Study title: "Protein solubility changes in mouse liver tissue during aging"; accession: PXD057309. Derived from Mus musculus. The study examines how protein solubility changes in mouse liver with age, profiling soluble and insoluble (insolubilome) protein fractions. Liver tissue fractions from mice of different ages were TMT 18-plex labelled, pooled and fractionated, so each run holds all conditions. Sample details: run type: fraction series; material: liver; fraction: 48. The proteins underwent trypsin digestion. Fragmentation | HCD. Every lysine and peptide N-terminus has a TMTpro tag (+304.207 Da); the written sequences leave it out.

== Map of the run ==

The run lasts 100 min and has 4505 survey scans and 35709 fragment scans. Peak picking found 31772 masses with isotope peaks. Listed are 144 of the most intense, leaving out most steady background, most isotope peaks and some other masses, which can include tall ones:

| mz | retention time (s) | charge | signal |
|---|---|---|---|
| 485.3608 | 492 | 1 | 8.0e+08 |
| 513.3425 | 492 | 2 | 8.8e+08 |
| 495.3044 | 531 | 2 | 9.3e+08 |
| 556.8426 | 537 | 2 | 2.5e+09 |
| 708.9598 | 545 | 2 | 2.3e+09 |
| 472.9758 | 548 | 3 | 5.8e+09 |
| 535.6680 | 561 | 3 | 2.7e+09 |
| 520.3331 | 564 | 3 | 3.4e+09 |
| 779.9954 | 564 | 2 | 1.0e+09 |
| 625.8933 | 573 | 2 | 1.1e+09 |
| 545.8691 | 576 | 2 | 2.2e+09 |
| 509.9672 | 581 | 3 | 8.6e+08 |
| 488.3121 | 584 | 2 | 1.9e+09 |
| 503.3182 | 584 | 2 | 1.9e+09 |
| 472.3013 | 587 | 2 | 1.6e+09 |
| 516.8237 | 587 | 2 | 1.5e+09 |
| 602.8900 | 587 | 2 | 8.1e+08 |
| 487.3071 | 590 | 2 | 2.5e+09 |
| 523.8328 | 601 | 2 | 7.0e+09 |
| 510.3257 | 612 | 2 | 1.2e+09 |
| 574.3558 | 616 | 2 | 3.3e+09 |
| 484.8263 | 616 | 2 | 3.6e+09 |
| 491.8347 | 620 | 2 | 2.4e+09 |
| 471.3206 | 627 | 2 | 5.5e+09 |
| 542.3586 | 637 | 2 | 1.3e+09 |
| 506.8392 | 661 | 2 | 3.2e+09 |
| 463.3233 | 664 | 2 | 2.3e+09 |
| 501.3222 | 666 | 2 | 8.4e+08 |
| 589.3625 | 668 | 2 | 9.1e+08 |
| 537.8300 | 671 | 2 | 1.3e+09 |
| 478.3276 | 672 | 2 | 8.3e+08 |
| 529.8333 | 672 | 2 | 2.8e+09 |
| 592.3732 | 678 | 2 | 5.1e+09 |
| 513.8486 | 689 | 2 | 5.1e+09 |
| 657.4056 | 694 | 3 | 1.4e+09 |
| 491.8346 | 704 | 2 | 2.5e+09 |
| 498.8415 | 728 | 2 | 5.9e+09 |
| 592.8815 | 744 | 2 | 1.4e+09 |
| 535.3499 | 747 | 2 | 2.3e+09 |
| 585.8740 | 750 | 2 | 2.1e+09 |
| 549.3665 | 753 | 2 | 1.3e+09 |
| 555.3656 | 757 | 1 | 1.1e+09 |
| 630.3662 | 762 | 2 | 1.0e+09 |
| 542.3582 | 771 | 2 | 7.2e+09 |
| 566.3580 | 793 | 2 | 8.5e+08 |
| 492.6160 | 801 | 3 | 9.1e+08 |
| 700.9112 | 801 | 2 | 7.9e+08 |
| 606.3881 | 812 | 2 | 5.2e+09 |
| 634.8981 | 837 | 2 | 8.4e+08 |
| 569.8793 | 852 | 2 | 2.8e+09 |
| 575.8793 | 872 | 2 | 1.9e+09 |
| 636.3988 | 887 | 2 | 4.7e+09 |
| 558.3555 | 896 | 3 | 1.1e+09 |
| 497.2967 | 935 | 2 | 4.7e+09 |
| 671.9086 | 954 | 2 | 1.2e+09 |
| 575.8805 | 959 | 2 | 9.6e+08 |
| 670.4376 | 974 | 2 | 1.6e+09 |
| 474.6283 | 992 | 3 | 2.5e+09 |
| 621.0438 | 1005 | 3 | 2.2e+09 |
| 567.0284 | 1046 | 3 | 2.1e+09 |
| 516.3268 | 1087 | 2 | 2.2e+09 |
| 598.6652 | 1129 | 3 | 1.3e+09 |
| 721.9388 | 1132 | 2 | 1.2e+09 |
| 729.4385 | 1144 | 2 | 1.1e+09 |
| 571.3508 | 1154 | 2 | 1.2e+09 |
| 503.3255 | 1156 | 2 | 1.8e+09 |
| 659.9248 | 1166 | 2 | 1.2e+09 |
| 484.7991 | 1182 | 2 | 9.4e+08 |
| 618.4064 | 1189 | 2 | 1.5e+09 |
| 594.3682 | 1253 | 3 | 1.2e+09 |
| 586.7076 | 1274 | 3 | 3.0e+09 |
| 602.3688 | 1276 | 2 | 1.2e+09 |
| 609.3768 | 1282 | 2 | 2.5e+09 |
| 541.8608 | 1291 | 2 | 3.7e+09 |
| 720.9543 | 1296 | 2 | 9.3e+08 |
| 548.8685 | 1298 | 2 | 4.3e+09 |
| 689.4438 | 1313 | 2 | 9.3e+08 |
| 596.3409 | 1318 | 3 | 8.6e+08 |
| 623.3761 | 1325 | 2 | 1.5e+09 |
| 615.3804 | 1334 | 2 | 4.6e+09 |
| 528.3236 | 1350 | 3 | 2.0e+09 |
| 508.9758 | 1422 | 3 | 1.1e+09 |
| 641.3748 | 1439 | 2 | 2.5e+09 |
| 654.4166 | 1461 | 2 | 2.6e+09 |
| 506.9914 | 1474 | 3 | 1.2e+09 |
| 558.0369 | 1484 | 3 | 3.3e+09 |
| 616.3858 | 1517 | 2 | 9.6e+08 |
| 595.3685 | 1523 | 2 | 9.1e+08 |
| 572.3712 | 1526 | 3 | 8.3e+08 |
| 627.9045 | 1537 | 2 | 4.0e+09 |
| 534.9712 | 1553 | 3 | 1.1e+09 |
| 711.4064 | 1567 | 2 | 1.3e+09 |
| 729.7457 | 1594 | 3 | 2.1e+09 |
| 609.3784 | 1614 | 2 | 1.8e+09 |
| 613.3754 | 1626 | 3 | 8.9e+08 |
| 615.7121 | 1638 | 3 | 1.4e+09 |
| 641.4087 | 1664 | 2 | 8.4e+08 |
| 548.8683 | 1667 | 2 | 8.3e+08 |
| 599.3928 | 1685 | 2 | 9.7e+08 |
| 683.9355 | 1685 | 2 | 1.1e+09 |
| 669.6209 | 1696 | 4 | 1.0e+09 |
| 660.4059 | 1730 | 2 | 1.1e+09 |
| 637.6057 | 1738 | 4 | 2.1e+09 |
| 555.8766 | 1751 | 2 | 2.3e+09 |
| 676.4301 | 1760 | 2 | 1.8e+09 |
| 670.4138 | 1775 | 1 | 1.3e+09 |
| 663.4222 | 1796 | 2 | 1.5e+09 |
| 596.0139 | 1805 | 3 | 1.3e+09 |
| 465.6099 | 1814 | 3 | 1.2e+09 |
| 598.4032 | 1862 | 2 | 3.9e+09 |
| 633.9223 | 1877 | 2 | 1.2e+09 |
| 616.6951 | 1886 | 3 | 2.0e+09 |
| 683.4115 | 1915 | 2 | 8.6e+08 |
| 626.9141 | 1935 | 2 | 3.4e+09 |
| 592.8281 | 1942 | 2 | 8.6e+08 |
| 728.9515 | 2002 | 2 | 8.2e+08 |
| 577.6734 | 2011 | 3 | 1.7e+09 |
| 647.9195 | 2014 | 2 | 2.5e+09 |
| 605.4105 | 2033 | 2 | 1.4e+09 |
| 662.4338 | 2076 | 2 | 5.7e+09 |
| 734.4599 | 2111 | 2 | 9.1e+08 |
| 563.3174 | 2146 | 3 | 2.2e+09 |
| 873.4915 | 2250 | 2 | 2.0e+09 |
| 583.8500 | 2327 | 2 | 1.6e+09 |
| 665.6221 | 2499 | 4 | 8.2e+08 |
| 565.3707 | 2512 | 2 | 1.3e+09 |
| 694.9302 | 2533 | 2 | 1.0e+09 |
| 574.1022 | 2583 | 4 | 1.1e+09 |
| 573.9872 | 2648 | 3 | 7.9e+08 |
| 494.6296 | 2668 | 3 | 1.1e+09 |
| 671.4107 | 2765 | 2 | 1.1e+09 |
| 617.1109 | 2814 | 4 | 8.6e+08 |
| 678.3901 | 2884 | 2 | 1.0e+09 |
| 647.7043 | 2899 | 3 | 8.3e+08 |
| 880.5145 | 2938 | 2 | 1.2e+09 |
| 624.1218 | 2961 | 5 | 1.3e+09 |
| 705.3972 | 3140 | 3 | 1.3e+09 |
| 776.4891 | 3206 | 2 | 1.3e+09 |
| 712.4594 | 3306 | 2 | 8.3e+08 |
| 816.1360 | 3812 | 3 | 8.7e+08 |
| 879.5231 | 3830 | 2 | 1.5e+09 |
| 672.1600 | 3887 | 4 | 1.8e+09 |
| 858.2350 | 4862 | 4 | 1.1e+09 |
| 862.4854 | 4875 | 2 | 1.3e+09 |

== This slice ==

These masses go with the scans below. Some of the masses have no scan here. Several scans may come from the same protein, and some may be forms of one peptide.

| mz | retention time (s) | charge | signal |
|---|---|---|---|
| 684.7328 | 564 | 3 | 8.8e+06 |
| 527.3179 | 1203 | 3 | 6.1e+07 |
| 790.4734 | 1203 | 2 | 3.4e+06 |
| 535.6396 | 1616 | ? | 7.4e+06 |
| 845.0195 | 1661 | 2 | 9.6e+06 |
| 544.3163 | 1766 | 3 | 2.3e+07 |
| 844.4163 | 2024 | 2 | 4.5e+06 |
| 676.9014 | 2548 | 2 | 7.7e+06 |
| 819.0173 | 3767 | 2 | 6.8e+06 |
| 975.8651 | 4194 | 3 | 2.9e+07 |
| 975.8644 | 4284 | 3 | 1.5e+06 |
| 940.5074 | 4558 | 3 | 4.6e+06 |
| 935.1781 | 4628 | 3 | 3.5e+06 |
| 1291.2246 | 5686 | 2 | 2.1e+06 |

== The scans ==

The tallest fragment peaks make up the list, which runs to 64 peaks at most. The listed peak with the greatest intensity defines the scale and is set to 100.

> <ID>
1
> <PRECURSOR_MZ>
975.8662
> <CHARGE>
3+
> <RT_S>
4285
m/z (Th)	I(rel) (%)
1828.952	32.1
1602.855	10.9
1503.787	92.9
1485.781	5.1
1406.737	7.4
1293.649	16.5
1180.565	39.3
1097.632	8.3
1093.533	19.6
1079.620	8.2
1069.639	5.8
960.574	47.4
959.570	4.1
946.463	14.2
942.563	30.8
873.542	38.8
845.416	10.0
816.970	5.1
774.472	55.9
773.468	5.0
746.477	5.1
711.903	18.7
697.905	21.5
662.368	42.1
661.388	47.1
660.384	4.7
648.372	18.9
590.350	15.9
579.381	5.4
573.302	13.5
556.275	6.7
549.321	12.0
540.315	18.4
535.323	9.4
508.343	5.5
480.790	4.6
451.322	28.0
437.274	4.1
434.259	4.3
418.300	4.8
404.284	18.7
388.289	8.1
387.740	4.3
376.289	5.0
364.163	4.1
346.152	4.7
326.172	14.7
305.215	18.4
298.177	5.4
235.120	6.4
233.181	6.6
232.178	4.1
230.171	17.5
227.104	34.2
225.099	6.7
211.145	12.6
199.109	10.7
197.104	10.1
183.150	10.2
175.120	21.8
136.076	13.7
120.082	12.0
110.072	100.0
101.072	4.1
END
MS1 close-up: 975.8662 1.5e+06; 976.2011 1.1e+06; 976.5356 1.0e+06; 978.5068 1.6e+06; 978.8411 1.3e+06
Annotation: 175.120 = y1 +R | 573.302 = y5 | 845.416 = y8 +GSQ | 946.463 = y9 +T | 1093.533 = y10 +F | 1180.565 = y11 +S | 1293.649 = y12 +I | 1406.737 = y13 +L | 1503.787 = y14 +P | 1602.855 = y15 +V | 1828.952 = y17 +PE | 404.284 = b1 +V | 590.350 = b3 +GE | 661.388 = b4 +A | 774.472 = b5 +L | 873.542 = b6 +V | 960.574 = b7 +S | 1097.632 = b8 +H | 549.321 = b8^2 | 662.368 = b10^2 +PE | 711.903 = b11^2 +V | 816.970 = b13^2 +PL | 556.275 = y5-NH3 | 1485.781 = y14-H2O | 942.563 = b7-H2O | 1079.620 = b8-H2O | 540.315 = b8-H2O^2 | 376.289 = a1 | 746.477 = a5 | 1069.639 = a8 | 183.150 = internal PL-CO | 197.104 = internal SH-CO | 199.109 = internal PT | 211.145 = internal PL | 225.099 = internal SH | 227.104 = internal PE | 235.120 = internal HP | 326.172 = internal PEV | 346.152 = internal HPE-H2O | 364.163 = internal HPE | 101.072 = Imm-Q | 110.072 = Imm-H | 120.082 = Imm-F | 305.215 = intact tag
ID: VGEALVSHPEVPLISFTGSQPTAER [99%]
Source protein: 2-aminomuconic semialdehyde dehydrogenase (Aldh8a1, Q8BH00)

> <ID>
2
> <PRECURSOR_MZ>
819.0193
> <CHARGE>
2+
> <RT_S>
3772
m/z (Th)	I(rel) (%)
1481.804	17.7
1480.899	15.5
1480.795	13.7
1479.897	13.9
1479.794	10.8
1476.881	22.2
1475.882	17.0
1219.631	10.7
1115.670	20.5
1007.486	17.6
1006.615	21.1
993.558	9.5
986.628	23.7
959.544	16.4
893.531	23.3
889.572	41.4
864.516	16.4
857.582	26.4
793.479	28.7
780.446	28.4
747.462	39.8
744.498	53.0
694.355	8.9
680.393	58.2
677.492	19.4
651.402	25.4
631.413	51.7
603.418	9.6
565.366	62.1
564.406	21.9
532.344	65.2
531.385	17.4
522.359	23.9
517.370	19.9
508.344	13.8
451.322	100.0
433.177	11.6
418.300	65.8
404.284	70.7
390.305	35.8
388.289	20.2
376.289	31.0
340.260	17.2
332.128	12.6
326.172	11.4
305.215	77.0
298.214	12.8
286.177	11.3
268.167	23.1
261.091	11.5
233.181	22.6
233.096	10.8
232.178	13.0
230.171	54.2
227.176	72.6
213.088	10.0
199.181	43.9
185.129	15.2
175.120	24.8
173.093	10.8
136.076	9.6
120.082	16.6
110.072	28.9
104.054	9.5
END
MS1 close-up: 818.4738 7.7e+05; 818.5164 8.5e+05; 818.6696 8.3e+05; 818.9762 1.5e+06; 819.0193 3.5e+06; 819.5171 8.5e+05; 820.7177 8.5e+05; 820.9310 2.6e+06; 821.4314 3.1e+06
Annotation: 451.322 = y1 +K | 522.359 = y2 +A | 651.402 = y3 +E | 780.446 = y4 +E | 893.531 = y5 +L | 1006.615 = y6 +L | 404.284 = b1 +V | 532.344 = b2 +Q | 631.413 = b3 +V | 744.498 = b4 +L | 857.582 = b5 +L | 986.628 = b6 +E | 1115.670 = b7 +E | 376.289 = a1 | 603.418 = a3 | 305.215 = intact tag
ID: VQVLLEEAK [99%]
Source protein: Cysteine--tRNA ligase, cytoplasmic (Cars1, Q9ER72)

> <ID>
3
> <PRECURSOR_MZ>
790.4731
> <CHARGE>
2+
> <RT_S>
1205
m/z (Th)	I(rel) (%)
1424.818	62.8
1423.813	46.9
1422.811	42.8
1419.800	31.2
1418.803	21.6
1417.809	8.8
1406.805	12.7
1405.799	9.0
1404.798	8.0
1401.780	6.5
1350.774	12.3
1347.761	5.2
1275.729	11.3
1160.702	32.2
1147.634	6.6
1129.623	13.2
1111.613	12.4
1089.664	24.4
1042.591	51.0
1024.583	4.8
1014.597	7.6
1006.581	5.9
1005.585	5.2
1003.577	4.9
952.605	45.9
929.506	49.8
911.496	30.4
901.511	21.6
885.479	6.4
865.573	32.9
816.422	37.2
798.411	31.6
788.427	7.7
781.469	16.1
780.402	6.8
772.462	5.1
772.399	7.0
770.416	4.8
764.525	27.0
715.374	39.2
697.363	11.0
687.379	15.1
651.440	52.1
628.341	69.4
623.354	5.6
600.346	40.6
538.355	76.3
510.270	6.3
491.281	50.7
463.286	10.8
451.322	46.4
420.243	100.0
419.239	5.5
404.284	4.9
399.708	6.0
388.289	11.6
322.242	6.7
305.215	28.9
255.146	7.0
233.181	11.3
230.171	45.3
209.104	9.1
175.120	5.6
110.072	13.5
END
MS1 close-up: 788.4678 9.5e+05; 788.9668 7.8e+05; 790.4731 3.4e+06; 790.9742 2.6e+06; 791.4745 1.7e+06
Annotation: 451.322 = y1 +K | 538.355 = y2 +S | 651.440 = y3 +L | 764.525 = y4 +L | 865.573 = y5 +T | 952.605 = y6 +S | 1089.664 = y7 +H | 1160.702 = y8 +A | 420.243 = b1 +D | 491.281 = b2 +A | 628.341 = b3 +H | 715.374 = b4 +S | 816.422 = b5 +T | 929.506 = b6 +L | 1042.591 = b7 +L | 1129.623 = b8 +S | 697.363 = b4-H2O | 798.411 = b5-H2O | 399.708 = b5-H2O^2 | 911.496 = b6-H2O | 1024.583 = b7-H2O | 1111.613 = b8-H2O | 463.286 = a2 | 600.346 = a3 | 687.379 = a4 | 788.427 = a5 | 901.511 = a6 | 1014.597 = a7 | 781.469 = parent-H2O^2 | 209.104 = internal AH | 110.072 = Imm-H | 305.215 = intact tag
ID: DAHSTLLSK [99%]
Source protein: Protein NipSnap homolog 1 (Nipsnap1, O55125)

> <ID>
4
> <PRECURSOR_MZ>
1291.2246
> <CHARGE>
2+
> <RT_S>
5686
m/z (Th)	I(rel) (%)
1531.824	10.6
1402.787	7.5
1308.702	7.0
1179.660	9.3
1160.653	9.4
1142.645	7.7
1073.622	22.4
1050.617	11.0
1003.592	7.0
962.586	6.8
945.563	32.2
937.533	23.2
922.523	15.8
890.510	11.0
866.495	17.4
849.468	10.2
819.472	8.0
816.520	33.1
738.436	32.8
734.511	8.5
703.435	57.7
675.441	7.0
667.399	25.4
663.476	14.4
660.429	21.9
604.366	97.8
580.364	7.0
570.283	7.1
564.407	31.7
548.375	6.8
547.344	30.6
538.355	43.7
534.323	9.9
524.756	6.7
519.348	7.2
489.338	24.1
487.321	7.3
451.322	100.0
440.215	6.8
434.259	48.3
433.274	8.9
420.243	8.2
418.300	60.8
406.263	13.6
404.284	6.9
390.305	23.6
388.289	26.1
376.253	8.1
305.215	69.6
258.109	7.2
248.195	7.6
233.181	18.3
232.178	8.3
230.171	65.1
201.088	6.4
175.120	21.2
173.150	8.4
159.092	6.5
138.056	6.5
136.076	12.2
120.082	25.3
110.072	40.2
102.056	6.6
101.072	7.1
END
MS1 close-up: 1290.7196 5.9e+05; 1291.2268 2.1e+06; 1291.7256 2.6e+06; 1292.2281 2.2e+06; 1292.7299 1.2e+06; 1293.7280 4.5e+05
Annotation: 451.322 = y1 +K | 538.355 = y2 +S | 667.399 = y3 +E | 738.436 = y4 +A | 866.495 = y5 +Q | 937.533 = y6 +A | 1050.617 = y7 +L | 1179.660 = y8 +E | 1308.702 = y9 +E | 418.300 = b1 +L | 489.338 = b2 +A | 604.366 = b3 +D | 703.435 = b4 +V | 816.520 = b5 +L | 945.563 = b6 +E | 1073.622 = b7 +Q | 1160.653 = b8 +S | 1402.787 = b10 +LE | 1531.824 = b11 +E | 849.468 = y5-NH3 | 1142.645 = b8-H2O | 390.305 = a1 | 675.441 = a4 | 201.088 = internal AE | 258.109 = internal EQ | 101.072 = Imm-Q | 102.056 = Imm-E | 305.215 = intact tag
ID: LADVLEQSLEELAQAESK [99%]
Source protein: 2-aminomuconic semialdehyde dehydrogenase (Aldh8a1, Q8BH00)

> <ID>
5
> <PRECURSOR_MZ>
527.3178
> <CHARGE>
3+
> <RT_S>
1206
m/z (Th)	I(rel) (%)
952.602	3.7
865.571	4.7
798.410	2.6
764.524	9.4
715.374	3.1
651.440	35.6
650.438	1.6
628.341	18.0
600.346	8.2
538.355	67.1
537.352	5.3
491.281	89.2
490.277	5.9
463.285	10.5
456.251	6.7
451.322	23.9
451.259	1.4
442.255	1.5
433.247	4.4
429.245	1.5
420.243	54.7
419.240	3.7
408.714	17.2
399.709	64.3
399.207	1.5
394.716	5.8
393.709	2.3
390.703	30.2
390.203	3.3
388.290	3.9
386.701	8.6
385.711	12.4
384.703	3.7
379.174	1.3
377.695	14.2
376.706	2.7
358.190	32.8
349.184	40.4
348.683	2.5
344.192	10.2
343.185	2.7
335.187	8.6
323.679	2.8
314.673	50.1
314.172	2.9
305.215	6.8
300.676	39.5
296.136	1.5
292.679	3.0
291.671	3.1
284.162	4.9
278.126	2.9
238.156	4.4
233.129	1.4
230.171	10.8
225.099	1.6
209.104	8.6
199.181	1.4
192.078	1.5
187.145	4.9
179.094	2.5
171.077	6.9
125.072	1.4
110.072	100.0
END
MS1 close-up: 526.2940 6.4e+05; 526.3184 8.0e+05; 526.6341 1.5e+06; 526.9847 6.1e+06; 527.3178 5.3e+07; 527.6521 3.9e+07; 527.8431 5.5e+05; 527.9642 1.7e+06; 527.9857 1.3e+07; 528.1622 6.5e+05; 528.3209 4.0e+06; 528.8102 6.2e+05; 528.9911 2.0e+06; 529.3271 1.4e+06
Same neutral mass as scan 3, at another charge and at about the same time. Recurring here: scan 3's b3, b4, y1, y2, y3, y4, y5 and y6.
Annotation: 451.322 = y1 +K | 538.355 = y2 +S | 651.440 = y3 +L | 764.524 = y4 +L | 865.571 = y5 +T | 952.602 = y6 +S | 420.243 = b1 +D | 491.281 = b2 +A | 628.341 = b3 +H | 314.673 = b3^2 | 715.374 = b4 +S | 358.190 = b4^2 | 408.714 = b5^2 +T | 349.184 = b4-H2O^2 | 798.410 = b5-H2O | 399.709 = b5-H2O^2 | 456.251 = b6-H2O^2 | 463.285 = a2 | 600.346 = a3 | 209.104 = internal AH | 225.099 = internal HS | 278.126 = internal AHS-H2O | 296.136 = internal AHS | 110.072 = Imm-H | 305.215 = intact tag
ID: DAHSTLLSK [99%]
Source protein: Protein NipSnap homolog 1 (Nipsnap1, O55125)

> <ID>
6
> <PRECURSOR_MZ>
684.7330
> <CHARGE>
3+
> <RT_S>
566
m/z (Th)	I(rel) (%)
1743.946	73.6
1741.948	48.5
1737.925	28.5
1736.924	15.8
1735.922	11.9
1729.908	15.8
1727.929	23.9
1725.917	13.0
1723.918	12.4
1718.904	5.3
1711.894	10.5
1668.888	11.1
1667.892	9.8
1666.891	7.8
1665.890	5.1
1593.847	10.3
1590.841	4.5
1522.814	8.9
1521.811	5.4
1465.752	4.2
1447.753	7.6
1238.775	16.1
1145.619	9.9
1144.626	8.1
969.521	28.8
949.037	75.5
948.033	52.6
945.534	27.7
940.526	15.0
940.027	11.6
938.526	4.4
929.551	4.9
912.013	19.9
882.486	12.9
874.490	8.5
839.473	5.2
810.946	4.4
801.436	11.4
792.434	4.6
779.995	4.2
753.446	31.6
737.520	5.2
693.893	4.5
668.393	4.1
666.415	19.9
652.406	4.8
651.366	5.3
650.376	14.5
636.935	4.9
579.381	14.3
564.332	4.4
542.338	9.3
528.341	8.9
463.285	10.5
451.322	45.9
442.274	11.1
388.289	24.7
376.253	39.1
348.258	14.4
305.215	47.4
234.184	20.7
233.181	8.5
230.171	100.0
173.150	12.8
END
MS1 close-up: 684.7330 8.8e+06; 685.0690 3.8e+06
Annotation: 451.322 = y1 +K | 579.381 = y2 +Q | 666.415 = y3 +S | 753.446 = y4 +S | 882.486 = y5 +E | 969.521 = y6 +S | 376.253 = b1 +A | 463.285 = b2 +S | 564.332 = b3 +T | 651.366 = b4 +S | 542.338 = b5^2 +K | 650.376 = b7^2 +SE | 693.893 = b8^2 +S | 801.436 = b10^2 +SQ | 792.434 = b10-H2O^2 | 348.258 = a1 | 305.215 = intact tag
ID: ASTSKSESSQK [99%]
Source protein: Small ribosomal subunit protein eS6 (Rps6, P62754)

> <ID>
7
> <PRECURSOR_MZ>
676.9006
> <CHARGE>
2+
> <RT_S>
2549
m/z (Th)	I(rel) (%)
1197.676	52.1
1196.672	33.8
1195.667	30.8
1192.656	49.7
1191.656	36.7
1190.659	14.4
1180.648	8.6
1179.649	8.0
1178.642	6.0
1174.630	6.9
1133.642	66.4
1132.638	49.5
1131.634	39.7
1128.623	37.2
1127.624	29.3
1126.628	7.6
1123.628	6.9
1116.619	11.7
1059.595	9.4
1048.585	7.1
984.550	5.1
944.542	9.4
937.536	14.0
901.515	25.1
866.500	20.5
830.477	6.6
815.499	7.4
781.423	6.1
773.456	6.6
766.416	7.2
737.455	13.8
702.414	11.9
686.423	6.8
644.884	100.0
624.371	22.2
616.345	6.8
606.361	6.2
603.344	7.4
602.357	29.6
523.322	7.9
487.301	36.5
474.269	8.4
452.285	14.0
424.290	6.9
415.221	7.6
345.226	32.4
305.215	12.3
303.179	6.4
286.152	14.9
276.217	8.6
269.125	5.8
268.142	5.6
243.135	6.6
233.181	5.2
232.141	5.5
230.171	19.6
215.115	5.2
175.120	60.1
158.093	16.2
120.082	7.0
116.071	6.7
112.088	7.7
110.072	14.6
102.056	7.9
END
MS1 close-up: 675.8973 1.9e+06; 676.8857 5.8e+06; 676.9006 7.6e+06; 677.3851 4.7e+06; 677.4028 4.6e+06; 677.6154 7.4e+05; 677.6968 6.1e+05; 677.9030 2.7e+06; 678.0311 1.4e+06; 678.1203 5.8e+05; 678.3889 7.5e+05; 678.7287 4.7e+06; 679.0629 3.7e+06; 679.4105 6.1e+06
Annotation: 175.120 = y1 +R | 303.179 = y2 +Q | 487.301 = y4 +AI | 616.345 = y5 +E | 830.477 = y7 +TI | 901.515 = y8 +A | 452.285 = b1 +F | 523.322 = b2 +A | 624.371 = b3 +T | 737.455 = b4 +I | 866.500 = b5 +E | 937.536 = b6 +A | 158.093 = y1-NH3 | 286.152 = y2-NH3 | 606.361 = b3-H2O | 424.290 = a1 | 415.221 = internal ATIE | 102.056 = Imm-E | 112.088 = Imm-R-NH3 | 120.082 = Imm-F | 305.215 = intact tag
ID: FATIEAIQR [99%]
Source protein: Protein transport protein Sec16B (Sec16b, Q91XT4)

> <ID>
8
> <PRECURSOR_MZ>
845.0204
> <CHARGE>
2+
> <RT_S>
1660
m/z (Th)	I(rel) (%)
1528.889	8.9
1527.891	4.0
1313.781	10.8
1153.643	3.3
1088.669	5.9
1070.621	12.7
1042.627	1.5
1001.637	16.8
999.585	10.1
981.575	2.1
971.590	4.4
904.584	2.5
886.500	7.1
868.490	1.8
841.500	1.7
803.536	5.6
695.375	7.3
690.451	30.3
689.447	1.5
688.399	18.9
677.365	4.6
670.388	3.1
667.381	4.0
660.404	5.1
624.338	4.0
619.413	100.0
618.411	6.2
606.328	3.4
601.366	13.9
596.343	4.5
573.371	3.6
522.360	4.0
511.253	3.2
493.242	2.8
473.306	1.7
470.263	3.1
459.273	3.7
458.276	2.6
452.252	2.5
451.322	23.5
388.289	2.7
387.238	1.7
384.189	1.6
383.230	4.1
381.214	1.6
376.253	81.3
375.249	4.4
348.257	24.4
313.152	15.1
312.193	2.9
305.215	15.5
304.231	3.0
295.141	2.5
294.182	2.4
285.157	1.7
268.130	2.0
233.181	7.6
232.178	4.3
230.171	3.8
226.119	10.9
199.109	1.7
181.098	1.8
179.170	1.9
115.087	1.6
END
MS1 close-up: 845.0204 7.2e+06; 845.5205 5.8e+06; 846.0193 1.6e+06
Annotation: 451.322 = y1 +K | 522.360 = y2 +A | 619.413 = y3 +P | 690.451 = y4 +A | 803.536 = y5 +L | 904.584 = y6 +T | 1001.637 = y7 +P | 1088.669 = y8 +S | 1313.781 = y10 +PQ | 376.253 = b1 +A | 473.306 = b2 +P | 601.366 = b3 +Q | 688.399 = b4 +S | 886.500 = b6 +PT | 999.585 = b7 +L | 1070.621 = b8 +A | 670.388 = b4-H2O | 868.490 = b6-H2O | 981.575 = b7-H2O | 348.257 = a1 | 573.371 = a3 | 660.404 = a4 | 971.590 = a7 | 1042.627 = a8 | 181.098 = internal PT-H2O | 199.109 = internal PT | 226.119 = internal PQ | 294.182 = internal PTL-H2O | 295.141 = internal PQS-H2O | 312.193 = internal PTL | 313.152 = internal PQS | 383.230 = internal PTLA | 511.253 = internal PQSPT | 624.338 = internal PQSPTL | 305.215 = intact tag
ID: APQSPTLAPAK [99%]
Source protein: Coxsackievirus and adenovirus receptor homolog (Cxadr, P97792)

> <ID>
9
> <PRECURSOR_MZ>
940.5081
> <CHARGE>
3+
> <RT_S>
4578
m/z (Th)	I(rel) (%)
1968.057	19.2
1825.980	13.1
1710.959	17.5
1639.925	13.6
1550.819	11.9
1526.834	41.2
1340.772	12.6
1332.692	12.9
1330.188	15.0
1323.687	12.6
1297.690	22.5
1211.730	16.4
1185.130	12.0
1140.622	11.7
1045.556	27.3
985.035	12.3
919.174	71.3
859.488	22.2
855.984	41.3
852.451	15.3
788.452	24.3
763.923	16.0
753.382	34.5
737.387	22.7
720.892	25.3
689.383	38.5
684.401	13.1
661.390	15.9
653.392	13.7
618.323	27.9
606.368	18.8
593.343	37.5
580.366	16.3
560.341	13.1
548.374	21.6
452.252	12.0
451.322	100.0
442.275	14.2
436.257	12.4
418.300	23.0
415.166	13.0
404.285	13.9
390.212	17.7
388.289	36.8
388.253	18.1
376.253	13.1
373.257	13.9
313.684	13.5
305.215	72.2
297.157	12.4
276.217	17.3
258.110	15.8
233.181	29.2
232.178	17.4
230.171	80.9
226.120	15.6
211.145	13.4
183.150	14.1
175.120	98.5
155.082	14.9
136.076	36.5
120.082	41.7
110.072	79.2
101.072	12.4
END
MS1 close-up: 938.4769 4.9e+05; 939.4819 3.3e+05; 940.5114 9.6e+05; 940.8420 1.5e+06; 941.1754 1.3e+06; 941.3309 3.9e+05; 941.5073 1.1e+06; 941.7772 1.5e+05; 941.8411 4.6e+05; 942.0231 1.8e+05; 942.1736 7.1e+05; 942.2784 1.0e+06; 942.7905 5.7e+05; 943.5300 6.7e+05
Annotation: 175.120 = y1 +R | 373.257 = y3 +VV | 593.343 = y5 +GY | 1211.730 = y7 +WK | 606.368 = y7^2 | 1340.772 = y8 +E | 1526.834 = y10 +GE | 763.923 = y10^2 | 1639.925 = y11 +L | 1710.959 = y12 +A | 855.984 = y12^2 | 1825.980 = y13 +D | 1968.057 = y15 +AA | 452.252 = b1 +M[+15.9949] | 753.382 = b4 +ATE | 852.451 = b5 +V | 560.341 = b3-CH4SO | 689.383 = b4-CH4SO | 788.452 = b5-CH4SO | 859.488 = b6-CH4SO | 1045.556 = b8-CH4SO | 1332.692 = b11-H2O | 919.174 = parent-CH4SO^3 | 258.110 = internal AAD | 136.076 = Imm-Y | 305.215 = intact tag
ID: M[+15.9949]ATEVAADALGEEWKGYVVR [99%]
Source protein: Small ribosomal subunit protein eS6 (Rps6, P62754)

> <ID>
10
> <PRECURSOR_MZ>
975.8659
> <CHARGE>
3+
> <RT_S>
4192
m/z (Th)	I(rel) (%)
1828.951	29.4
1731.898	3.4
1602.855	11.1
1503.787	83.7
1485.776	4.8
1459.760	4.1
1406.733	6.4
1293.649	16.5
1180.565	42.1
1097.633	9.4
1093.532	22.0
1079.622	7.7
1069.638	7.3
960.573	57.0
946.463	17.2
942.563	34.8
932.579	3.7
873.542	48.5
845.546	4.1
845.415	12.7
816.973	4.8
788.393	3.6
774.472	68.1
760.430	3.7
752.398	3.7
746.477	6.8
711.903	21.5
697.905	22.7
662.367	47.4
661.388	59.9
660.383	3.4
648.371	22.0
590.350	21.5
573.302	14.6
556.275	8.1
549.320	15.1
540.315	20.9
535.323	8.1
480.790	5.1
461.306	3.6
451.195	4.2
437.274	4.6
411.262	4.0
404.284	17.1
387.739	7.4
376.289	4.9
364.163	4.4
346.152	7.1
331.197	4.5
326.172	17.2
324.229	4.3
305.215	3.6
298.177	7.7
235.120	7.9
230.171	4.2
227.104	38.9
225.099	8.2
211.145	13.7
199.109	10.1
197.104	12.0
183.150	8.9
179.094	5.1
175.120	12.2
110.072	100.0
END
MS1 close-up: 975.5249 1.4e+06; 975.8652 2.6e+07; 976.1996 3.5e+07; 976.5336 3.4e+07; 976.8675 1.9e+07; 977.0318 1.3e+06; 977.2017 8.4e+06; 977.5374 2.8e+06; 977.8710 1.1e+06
The same precursor as scan 1, but 2 min earlier. Recurring here: that scan's y9, y10, y11, y12, y13, y14, y15 and y17.
Annotation: 175.120 = y1 +R | 573.302 = y5 | 788.393 = y7 +SQ | 845.415 = y8 +G | 946.463 = y9 +T | 1093.532 = y10 +F | 1180.565 = y11 +S | 1293.649 = y12 +I | 1406.733 = y13 +L | 1503.787 = y14 +P | 752.398 = y14^2 | 1602.855 = y15 +V | 1731.898 = y16 +E | 1828.951 = y17 +P | 404.284 = b1 +V | 461.306 = b2 +G | 590.350 = b3 +E | 661.388 = b4 +A | 774.472 = b5 +L | 873.542 = b6 +V | 960.573 = b7 +S | 1097.633 = b8 +H | 549.320 = b8^2 | 662.367 = b10^2 +PE | 711.903 = b11^2 +V | 760.430 = b12^2 +P | 816.973 = b13^2 +L | 556.275 = y5-NH3 | 1485.776 = y14-H2O | 942.563 = b7-H2O | 1079.622 = b8-H2O | 540.315 = b8-H2O^2 | 376.289 = a1 | 746.477 = a5 | 845.546 = a6 | 932.579 = a7 | 1069.638 = a8 | 183.150 = internal PL-CO | 197.104 = internal SH-CO | 199.109 = internal PT | 211.145 = internal PL | 225.099 = internal SH | 227.104 = internal PE | 235.120 = internal HP | 324.229 = internal PLI | 326.172 = internal PEV | 346.152 = internal HPE-H2O | 364.163 = internal HPE | 411.262 = internal PLIS | 451.195 = internal SHPE | 110.072 = Imm-H | 305.215 = intact tag
ID: VGEALVSHPEVPLISFTGSQPTAER [99%]
Source protein: 2-aminomuconic semialdehyde dehydrogenase (Aldh8a1, Q8BH00)

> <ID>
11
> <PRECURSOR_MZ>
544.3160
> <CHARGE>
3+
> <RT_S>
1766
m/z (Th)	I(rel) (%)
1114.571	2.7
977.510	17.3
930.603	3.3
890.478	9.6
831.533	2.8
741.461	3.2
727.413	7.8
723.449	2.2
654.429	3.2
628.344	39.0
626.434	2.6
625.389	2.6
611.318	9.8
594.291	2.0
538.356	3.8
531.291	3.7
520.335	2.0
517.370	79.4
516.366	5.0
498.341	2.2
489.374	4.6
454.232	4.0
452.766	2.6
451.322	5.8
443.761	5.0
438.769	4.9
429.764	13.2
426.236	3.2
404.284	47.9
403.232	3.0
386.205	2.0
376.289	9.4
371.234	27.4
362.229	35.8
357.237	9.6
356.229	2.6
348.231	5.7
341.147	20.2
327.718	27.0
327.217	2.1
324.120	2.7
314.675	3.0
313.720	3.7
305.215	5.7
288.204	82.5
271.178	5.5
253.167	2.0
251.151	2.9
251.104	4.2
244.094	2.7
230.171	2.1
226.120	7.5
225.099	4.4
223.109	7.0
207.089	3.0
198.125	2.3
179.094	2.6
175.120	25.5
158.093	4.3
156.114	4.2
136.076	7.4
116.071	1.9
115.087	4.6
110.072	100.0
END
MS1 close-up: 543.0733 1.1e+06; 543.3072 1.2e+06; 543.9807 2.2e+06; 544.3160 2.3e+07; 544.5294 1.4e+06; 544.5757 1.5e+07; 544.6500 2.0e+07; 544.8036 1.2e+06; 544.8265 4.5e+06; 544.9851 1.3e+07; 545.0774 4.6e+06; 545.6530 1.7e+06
Annotation: 175.120 = y1 +R | 288.204 = y2 +I | 403.232 = y3 +D | 531.291 = y4 +Q | 628.344 = y5 +P | 314.675 = y5^2 | 727.413 = y6 +V | 890.478 = y7 +Y | 977.510 = y8 +S | 1114.571 = y9 +H | 404.284 = b1 +V | 517.370 = b2 +L | 654.429 = b3 +H | 327.718 = b3^2 | 741.461 = b4 +S | 371.234 = b4^2 | 452.766 = b5^2 +Y | 158.093 = y1-NH3 | 271.178 = y2-NH3 | 386.205 = y3-NH3 | 611.318 = y5-NH3 | 723.449 = b4-H2O | 362.229 = b4-H2O^2 | 443.761 = b5-H2O^2 | 376.289 = a1 | 489.374 = a2 | 626.434 = a3 | 198.125 = internal PQ-CO | 207.089 = internal HS-H2O | 223.109 = internal SY-CO | 225.099 = internal HS | 226.120 = internal PQ | 244.094 = internal QD | 251.104 = internal SY | 251.151 = internal LH | 341.147 = internal PQD | 454.232 = internal PQDI | 110.072 = Imm-H | 136.076 = Imm-Y | 305.215 = intact tag
ID: VLHSYVPQDIR [99%]
Source protein: 5-cytosine rRNA methyltransferase NSUN4 (Nsun4, Q9CZ57)

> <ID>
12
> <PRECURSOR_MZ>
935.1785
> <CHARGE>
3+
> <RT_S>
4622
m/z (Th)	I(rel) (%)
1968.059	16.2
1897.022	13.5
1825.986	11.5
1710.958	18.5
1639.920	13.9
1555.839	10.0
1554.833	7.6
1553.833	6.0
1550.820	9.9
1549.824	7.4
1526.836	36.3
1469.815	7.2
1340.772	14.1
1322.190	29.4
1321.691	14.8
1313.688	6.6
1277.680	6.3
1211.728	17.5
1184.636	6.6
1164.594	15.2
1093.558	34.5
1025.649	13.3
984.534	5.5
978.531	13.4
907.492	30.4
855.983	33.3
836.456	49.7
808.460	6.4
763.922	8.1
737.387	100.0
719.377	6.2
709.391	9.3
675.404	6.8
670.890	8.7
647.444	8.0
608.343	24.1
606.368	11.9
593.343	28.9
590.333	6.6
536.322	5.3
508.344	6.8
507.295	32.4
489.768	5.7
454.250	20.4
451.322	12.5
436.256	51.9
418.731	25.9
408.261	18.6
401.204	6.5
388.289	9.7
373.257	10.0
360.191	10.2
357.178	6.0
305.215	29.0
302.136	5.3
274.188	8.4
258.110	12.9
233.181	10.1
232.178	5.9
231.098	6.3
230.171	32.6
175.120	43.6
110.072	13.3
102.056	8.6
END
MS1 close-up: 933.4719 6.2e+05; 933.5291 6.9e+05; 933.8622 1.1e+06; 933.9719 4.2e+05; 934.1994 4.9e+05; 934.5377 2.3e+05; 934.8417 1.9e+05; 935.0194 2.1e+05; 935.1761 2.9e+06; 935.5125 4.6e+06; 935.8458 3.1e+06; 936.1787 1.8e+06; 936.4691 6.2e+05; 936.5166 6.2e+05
Compared with scan 9, this peptide measures about 15.99 Da lighter. Recurring here: that scan's y8, y10, y10^2, y11, y12, y12^2, y13 and y15. Shifted by that mass: scan 9's b1 to 436.256, b4 to 737.387, b5 to 836.456.
Annotation: 175.120 = y1 +R | 274.188 = y2 +V | 373.257 = y3 +V | 536.322 = y4 +Y | 593.343 = y5 +G | 1025.649 = y6 +K | 1211.728 = y7 +W | 606.368 = y7^2 | 1340.772 = y8 +E | 670.890 = y8^2 | 1469.815 = y9 +E | 1526.836 = y10 +G | 763.922 = y10^2 | 1639.920 = y11 +L | 1710.958 = y12 +A | 855.983 = y12^2 | 1825.986 = y13 +D | 1897.022 = y14 +A | 1968.059 = y15 +A | 984.534 = y15^2 | 1184.636 = y19^2 | 436.256 = b1 +M | 507.295 = b2 +A | 608.343 = b3 +T | 737.387 = b4 +E | 836.456 = b5 +V | 907.492 = b6 +A | 978.531 = b7 +A | 1093.558 = b8 +D | 1164.594 = b9 +A | 1277.680 = b10 +L | 590.333 = b3-H2O | 719.377 = b4-H2O | 408.261 = a1 | 709.391 = a4 | 808.460 = a5 | 231.098 = internal TE | 258.110 = internal AAD | 302.136 = internal ATE | 357.178 = internal VAAD | 401.204 = internal ATEV | 102.056 = Imm-E | 305.215 = intact tag
ID: MATEVAADALGEEWKGYVVR [99%]
Source protein: Small ribosomal subunit protein eS6 (Rps6, P62754)

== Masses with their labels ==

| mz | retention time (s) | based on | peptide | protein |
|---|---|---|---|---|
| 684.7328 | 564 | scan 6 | ASTSKSESSQK | Rps6 |
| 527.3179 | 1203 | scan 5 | DAHSTLLSK | Nipsnap1 |
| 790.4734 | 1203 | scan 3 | DAHSTLLSK | Nipsnap1 |
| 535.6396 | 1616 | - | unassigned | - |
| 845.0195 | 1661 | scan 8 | APQSPTLAPAK | Cxadr |
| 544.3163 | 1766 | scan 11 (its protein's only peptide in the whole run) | VLHSYVPQDIR | Nsun4 (rests on one peptide) |
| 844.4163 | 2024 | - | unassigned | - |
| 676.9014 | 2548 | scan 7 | FATIEAIQR | Sec16b |
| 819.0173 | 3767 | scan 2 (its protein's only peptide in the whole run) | VQVLLEEAK | Cars1 (rests on one peptide) |
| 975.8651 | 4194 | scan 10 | VGEALVSHPEVPLISFTGSQPTAER | Aldh8a1 |
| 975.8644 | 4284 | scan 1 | VGEALVSHPEVPLISFTGSQPTAER | Aldh8a1 |
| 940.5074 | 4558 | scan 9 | M[+15.9949]ATEVAADALGEEWKGYVVR | Rps6 |
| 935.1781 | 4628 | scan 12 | MATEVAADALGEEWKGYVVR | Rps6 |
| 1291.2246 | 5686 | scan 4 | LADVLEQSLEELAQAESK | Aldh8a1 |

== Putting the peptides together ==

- Scans 1, 4 and 10: 2 peptides of 2-aminomuconic semialdehyde dehydrogenase (Aldh8a1, Q8BH00). These scans cover residues 76-93 and 214-238 of its 487 residues.
- Scans 6, 9 and 12: 2 peptides of Small ribosomal subunit protein eS6 (Rps6, P62754). These scans cover residues 32-51 and 239-249 of its 249 residues.